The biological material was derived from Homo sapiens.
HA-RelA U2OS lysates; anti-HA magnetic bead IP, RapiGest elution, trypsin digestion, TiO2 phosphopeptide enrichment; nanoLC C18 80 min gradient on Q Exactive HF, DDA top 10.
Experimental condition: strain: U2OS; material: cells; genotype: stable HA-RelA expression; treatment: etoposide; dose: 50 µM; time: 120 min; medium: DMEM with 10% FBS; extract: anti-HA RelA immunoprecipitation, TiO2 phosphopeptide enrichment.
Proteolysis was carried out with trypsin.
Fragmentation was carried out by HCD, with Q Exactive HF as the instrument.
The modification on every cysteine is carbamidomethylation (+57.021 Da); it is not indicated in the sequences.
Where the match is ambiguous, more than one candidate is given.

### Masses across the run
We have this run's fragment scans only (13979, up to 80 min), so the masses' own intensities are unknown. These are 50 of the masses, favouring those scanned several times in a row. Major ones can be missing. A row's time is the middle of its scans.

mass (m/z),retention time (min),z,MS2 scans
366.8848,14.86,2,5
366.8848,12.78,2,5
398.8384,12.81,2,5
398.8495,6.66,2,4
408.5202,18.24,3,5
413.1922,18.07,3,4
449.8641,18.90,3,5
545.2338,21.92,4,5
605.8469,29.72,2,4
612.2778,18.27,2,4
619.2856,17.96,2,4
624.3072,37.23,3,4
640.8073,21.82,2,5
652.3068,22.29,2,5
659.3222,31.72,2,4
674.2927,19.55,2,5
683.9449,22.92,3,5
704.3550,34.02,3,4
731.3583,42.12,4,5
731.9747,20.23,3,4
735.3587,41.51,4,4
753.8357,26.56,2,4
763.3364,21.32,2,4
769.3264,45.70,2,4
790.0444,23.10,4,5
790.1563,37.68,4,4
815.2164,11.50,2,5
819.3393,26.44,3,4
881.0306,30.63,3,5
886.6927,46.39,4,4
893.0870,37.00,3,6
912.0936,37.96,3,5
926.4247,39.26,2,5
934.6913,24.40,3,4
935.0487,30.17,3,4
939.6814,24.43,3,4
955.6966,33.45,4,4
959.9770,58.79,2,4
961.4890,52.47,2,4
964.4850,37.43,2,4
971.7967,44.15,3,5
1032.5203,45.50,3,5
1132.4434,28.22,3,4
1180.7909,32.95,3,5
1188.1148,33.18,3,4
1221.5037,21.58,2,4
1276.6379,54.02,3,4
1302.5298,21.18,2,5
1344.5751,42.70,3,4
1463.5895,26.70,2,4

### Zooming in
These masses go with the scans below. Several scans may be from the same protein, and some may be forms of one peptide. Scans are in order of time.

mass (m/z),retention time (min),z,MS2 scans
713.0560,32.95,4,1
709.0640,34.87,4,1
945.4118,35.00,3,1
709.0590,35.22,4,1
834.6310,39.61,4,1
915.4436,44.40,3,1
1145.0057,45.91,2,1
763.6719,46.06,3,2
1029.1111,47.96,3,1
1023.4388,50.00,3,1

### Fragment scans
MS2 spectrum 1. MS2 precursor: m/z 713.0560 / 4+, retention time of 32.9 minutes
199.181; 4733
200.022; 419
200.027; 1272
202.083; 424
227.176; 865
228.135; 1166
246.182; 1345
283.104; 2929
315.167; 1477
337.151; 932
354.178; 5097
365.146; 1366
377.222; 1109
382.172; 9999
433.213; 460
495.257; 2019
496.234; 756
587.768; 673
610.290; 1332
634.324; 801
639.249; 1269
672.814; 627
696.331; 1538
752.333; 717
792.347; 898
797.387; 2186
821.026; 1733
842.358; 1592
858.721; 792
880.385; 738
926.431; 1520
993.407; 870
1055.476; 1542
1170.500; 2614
Fragment assignments:
a2	199.181
y9	1170.500
y6	797.387
y8	1055.476
y7	926.431
y2	246.182
b11-H3PO4 2+	610.290
y3	377.222
b2	227.176
y5	634.324
b9-H3PO4 2+	496.234
b7 2+	433.213
Potential peptides:
#1 LLDDRHDS[Phospho]GLDSM[Oxidation]KDEEYEQMVK: probable
Protein: NF-kappa-B inhibitor alpha (NFKBIA, P25963)

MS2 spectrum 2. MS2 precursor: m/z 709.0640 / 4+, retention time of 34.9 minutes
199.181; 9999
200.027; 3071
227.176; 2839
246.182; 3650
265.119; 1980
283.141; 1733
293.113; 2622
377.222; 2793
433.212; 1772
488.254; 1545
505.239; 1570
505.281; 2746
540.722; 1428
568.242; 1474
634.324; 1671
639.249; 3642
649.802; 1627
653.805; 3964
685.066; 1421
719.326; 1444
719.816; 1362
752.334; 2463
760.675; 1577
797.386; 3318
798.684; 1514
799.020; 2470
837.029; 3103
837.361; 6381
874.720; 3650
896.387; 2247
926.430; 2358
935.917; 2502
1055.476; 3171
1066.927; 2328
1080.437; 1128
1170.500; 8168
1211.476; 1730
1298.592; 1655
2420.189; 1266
Relative to scan 1, the neutral mass is about 15.97 Da lighter. The peaks in common include that scan's b7 2+, y2, y3, y5, y6, y7, y8 and y9.
Fragment assignments:
a2	199.181
y9	1170.500
b12-H3PO4 2+	653.805
y2	246.182
y6	797.386
y8	1055.476
b2	227.176
y3	377.222
y4	505.281
internal-EY	293.113
y16-H3PO4 2+	935.917
y7	926.430
internal-EY-CO	265.119
b7 2+	433.212
y5	634.324
y10	1298.592
y10 2+	649.802
b9 2+	505.239
y4-NH3	488.254
b13-H3PO4 2+	719.326
Potential peptides:
#1 LLDDRHDSGLDS[Phospho]MKDEEYEQMVK: favoured
#2 LLDDRHDS[Phospho]GLDSMKDEEYEQMVK: outside chance
The peaks do not settle the modification site.
Protein: NF-kappa-B inhibitor alpha (NFKBIA, P25963)

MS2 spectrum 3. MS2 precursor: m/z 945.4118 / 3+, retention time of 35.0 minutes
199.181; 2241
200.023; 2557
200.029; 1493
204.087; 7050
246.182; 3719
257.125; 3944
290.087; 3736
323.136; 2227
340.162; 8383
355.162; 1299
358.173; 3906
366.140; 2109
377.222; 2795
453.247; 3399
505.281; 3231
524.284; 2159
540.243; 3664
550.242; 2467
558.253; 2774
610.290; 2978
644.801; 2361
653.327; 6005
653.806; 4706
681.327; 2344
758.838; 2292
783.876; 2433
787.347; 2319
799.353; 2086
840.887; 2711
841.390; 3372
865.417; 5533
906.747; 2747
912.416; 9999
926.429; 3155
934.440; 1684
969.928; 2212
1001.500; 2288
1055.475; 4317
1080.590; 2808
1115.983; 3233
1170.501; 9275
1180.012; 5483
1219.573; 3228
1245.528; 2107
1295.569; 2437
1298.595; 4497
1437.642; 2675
Fragment assignments:
prec-H3PO4 3+	912.416
y9	1170.501
b7	865.417
b20-H3PO4 2+	1180.012
b12-H3PO4 2+	653.806
y10	1298.595
y8	1055.475
y2	246.182
b15-H3PO4 2+ iso1	841.390
b19-H3PO4 2+	1115.983
y4	505.281
b11-H3PO4	1219.573
y7	926.429
b11-H3PO4 2+	610.290
y3	377.222
b15-H3PO4 2+	840.887
b13-H3PO4	1437.642
y12 2+	758.838
a2	199.181
b17-H3PO4 2+	969.928
b21-H3PO4 2+	1245.528
b8-H3PO4	934.440
Potential peptides:
#1 LLDDRHDS[Phospho]GLDSMKDEEYEQMVK picked at isotope +1: secure
Protein: NF-kappa-B inhibitor alpha (NFKBIA, P25963)

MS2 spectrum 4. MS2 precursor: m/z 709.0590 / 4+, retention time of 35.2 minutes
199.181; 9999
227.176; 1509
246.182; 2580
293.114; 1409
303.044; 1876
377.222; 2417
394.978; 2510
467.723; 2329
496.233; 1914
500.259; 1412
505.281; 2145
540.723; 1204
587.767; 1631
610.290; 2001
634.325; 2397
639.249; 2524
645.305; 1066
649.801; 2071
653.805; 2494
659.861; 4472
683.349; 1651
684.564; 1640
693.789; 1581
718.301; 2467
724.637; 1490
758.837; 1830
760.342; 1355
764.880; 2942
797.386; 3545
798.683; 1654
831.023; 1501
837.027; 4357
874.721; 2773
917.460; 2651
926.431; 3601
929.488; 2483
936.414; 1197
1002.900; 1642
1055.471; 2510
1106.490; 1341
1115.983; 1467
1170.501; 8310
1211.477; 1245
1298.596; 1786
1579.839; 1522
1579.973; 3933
Against scan 1, the neutral mass is about 15.99 Da lighter. The peaks in common include that scan's b2, y2, y3, y5, y6, y7, y8 and y9.
Fragment assignments:
a2	199.181
y9	1170.501
y7	926.431
y6	797.386
y2	246.182
y8	1055.471
b12-H3PO4 2+	653.805
y3	377.222
y5	634.325
b8-H3PO4 2+	467.723
y4	505.281
y10 2+	649.801
b11-H3PO4 2+	610.290
b9-H3PO4 2+	496.233
y12 2+	758.837
y10	1298.596
prec-H3PO4 4+	684.564
b12-H2O 2+	693.789
b2	227.176
b19-H3PO4 2+	1115.983
internal-EY	293.114
Potential peptides:
#1 LLDDRHDS[Phospho]GLDSMKDEEYEQMVK: secure
Protein: NF-kappa-B inhibitor alpha (NFKBIA, P25963)

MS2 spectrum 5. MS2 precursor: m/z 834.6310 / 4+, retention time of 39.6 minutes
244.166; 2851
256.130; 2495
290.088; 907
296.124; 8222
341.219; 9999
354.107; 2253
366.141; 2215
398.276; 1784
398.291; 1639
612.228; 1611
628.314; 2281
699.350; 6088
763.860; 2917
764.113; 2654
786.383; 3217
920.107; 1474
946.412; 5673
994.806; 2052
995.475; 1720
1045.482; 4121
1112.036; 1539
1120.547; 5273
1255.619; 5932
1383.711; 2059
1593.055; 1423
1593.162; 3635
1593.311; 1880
Fragment assignments:
y3	341.219
y6	699.350
y11	1255.619
y8	946.412
y19 2+	1120.547
y9	1045.482
y7	786.383
y2	244.166
b3-H3PO4	256.130
y11 2+	628.314
b3	354.107
y12	1383.711
y26 3+	994.806
y19-NH3 2+	1112.036
Potential peptides:
#1 SVS[Phospho]PESNDSISEELNHFKPIVCSPCTPPK: favoured
#2 S[Phospho]VSPESNDSISEELNHFKPIVCSPCTPPK: outside chance
The peaks do not settle the modification site.
Protein: E3 ubiquitin-protein ligase RNF169 (RNF169, Q8NCN4)

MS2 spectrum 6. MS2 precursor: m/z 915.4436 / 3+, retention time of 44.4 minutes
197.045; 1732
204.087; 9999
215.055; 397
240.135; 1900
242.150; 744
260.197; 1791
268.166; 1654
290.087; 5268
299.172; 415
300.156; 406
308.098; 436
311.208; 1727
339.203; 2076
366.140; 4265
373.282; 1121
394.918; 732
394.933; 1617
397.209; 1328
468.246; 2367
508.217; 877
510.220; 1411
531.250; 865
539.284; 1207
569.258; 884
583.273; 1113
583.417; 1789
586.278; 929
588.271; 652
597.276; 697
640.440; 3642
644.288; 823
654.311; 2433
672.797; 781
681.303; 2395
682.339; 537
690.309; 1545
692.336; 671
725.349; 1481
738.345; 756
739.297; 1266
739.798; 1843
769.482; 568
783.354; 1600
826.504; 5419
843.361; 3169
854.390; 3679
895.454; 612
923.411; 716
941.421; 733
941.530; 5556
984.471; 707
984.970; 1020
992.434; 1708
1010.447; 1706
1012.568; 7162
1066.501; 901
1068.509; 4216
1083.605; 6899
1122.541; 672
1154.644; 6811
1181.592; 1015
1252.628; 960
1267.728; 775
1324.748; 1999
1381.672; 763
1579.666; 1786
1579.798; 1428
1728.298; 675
Fragment assignments:
y10	1012.568
y11	1083.605
y12	1154.644
y9	941.530
y8	826.504
b9	854.390
y6	640.440
b7	654.311
b5	468.246
b4	339.203
y14	1324.748
b3	240.135
y2	260.197
y5	583.417
a4	311.208
b11-H3PO4	1010.447
internal-PAV	268.166
b8	725.349
internal-PAVE	397.209
b6	539.284
y3	373.282
internal-PAVEAD	583.273
y13	1267.728
internal-GLA	242.150
b10	941.421
b10-H2O	923.411
y7	769.482
internal-QGL	299.172
internal-AVE	300.156
Potential peptides:
#1 APAVEADAESS[Phospho]PSQGLAAADGEGPLLLK: favoured
#2 APAVEADAESSPS[Phospho]QGLAAADGEGPLLLK: outside chance
The peaks do not settle the modification site.
Protein: DDB1- and CUL4-associated factor 12-like protein 1 (DCAF12L1, Q5VU92)

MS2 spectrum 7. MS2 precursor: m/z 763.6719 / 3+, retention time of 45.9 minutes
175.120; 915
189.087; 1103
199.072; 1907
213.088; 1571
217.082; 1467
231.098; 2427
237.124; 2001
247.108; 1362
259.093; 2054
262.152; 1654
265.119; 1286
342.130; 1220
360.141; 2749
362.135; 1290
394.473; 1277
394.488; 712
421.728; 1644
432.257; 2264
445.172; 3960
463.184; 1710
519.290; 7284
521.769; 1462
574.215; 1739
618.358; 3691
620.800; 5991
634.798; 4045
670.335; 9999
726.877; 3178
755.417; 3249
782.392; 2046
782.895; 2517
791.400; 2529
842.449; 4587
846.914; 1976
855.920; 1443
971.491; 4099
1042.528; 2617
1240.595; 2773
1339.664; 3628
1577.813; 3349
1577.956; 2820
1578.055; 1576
Fragment assignments:
y13-H3PO4 2+	670.335
y5	519.290
y12-H3PO4 2+	620.800
y8	842.449
y9	971.491
y6	618.358
y13-H3PO4	1339.664
y7	755.417
y14-H3PO4 2+	726.877
y12-H3PO4	1240.595
internal-TEE	360.141
y10	1042.528
y15-H3PO4 2+	791.400
internal-TE	231.098
y4	432.257
internal-EE	259.093
internal-YT-CO	237.124
b2-H2O	199.072
b4-H2O	463.184
y2	262.152
y8 2+	421.728
internal-TE-H2O	213.088
b2	217.082
y10 2+	521.769
y16-H3PO4 2+	855.920
internal-YT-H2O	247.108
b3-H2O	362.135
internal-YT	265.119
internal-TEE-H2O	342.130
a2	189.087
y1	175.120
Potential peptides:
#1 ESYTEEIVS[Phospho]EAESHVSGISR: secure
Protein: Deoxynucleotidyltransferase terminal-interacting protein 2 (DNTTIP2, Q5QJE6)

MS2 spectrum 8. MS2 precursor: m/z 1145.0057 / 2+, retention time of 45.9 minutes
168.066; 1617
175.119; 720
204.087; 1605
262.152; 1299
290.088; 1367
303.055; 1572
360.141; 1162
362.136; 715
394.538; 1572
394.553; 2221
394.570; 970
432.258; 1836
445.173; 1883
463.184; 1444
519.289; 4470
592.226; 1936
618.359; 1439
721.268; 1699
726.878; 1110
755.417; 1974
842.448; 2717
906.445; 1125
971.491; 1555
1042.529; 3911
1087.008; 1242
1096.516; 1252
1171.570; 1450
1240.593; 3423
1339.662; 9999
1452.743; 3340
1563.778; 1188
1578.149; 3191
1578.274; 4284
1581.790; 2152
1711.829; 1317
The same neutral mass as scan 7, at another charge and at about the same time. Recurring here: scan 7's y2, y4, y5, y6, y7, y8, y9 and y10.
Fragment assignments:
y13-H3PO4	1339.662
y5	519.289
y10	1042.529
y12-H3PO4	1240.593
y14-H3PO4	1452.743
y8	842.448
y15-H3PO4	1581.790
y7	755.417
b5-H2O	592.226
y4	432.258
b6-H2O	721.268
y9	971.491
y11	1171.570
b4-H2O	463.184
y6	618.359
y2	262.152
internal-TEE	360.141
y17-H3PO4 2+	906.445
y14-H3PO4 2+	726.878
y1	175.119
b3-H2O	362.136
Potential peptides:
#1 ESYTEEIVS[Phospho]EAESHVSGISR: secure
Protein: Deoxynucleotidyltransferase terminal-interacting protein 2 (DNTTIP2, Q5QJE6)

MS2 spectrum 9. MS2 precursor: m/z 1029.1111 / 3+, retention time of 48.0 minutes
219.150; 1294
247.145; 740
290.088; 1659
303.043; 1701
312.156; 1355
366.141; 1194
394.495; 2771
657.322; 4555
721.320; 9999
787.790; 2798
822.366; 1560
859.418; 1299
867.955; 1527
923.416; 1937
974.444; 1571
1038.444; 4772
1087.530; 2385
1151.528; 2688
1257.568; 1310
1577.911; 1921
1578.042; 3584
Fragment assignments:
y7	721.320
y10	1038.444
y7-CH4SO	657.322
y11	1151.528
y11-CH4SO	1087.530
y9	923.416
y10-CH4SO	974.444
y8	822.366
b3-H2O	312.156
y9-CH4SO	859.418
internal-FV-CO	219.150
internal-FV	247.145
Potential peptides:
#1 ESLSGDTGS[Phospho]LSCDNALFVIDTTPGM[Oxidation]SADK picked at isotope +1: outside chance
#2 ESLSGDTGSLS[Phospho]CDNALFVIDTTPGM[Oxidation]SADK picked at isotope +1: outside chance
#3 ESLS[Phospho]GDTGSLSCDNALFVIDTTPGM[Oxidation]SADK picked at isotope +1: outside chance
#4 ES[Phospho]LSGDTGSLSCDNALFVIDTTPGM[Oxidation]SADK picked at isotope +1: outside chance
The peaks do not settle the modification site.
Protein: Deoxynucleotidyltransferase terminal-interacting protein 2 (DNTTIP2, Q5QJE6), if the peptide is right

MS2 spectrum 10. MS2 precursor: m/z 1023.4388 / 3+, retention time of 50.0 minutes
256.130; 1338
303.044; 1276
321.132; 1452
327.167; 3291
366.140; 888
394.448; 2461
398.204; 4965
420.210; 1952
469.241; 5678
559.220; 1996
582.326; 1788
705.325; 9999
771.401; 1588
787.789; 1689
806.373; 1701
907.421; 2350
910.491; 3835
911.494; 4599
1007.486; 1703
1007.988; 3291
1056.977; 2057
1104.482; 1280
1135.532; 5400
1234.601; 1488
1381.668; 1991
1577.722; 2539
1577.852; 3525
Fragment assignments:
y7	705.325
y11	1135.532
y9	907.421
internal-PGMSAD	559.220
y13	1381.668
y4	420.210
y8	806.373
y12	1234.601
internal-TPG	256.130
Potential peptides:
#1 ESLS[Phospho]GDTGSLSCDNALFVIDTTPGMSADK: outside chance
#2 ES[Phospho]LSGDTGSLSCDNALFVIDTTPGMSADK: outside chance
#3 ESLSGDTGS[Phospho]LSCDNALFVIDTTPGMSADK: outside chance
#4 ESLSGDTGSLS[Phospho]CDNALFVIDTTPGMSADK: outside chance
The peaks do not settle the modification site.
Protein: Deoxynucleotidyltransferase terminal-interacting protein 2 (DNTTIP2, Q5QJE6)

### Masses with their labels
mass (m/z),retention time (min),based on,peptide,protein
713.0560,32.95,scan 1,LLDDRHDS[Phospho]GLDSM[Oxidation]KDEEYEQMVK,NFKBIA
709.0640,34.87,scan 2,LLDDRHDSGLDS[Phospho]MKDEEYEQMVK (site uncertain),NFKBIA
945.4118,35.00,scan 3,LLDDRHDS[Phospho]GLDSMKDEEYEQMVK picked at isotope +1,NFKBIA
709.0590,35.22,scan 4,LLDDRHDS[Phospho]GLDSMKDEEYEQMVK,NFKBIA
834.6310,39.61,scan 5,SVS[Phospho]PESNDSISEELNHFKPIVCSPCTPPK (site uncertain),RNF169
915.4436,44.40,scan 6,APAVEADAESS[Phospho]PSQGLAAADGEGPLLLK (site uncertain),DCAF12L1
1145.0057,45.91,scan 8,ESYTEEIVS[Phospho]EAESHVSGISR,DNTTIP2
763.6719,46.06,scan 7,ESYTEEIVS[Phospho]EAESHVSGISR,DNTTIP2
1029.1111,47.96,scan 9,ESLSGDTGS[Phospho]LSCDNALFVIDTTPGM[Oxidation]SADK picked at isotope +1 (only a guess),"DNTTIP2, if the peptide is right"
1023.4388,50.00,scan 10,ESLS[Phospho]GDTGSLSCDNALFVIDTTPGMSADK (site uncertain),DNTTIP2

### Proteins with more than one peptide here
- Scans 7, 8 and 10: 2 peptides of Deoxynucleotidyltransferase terminal-interacting protein 2 (DNTTIP2, Q5QJE6). These scans cover residues 133-152 and 473-501 of its 756 residues. Scan 9 may belong here too.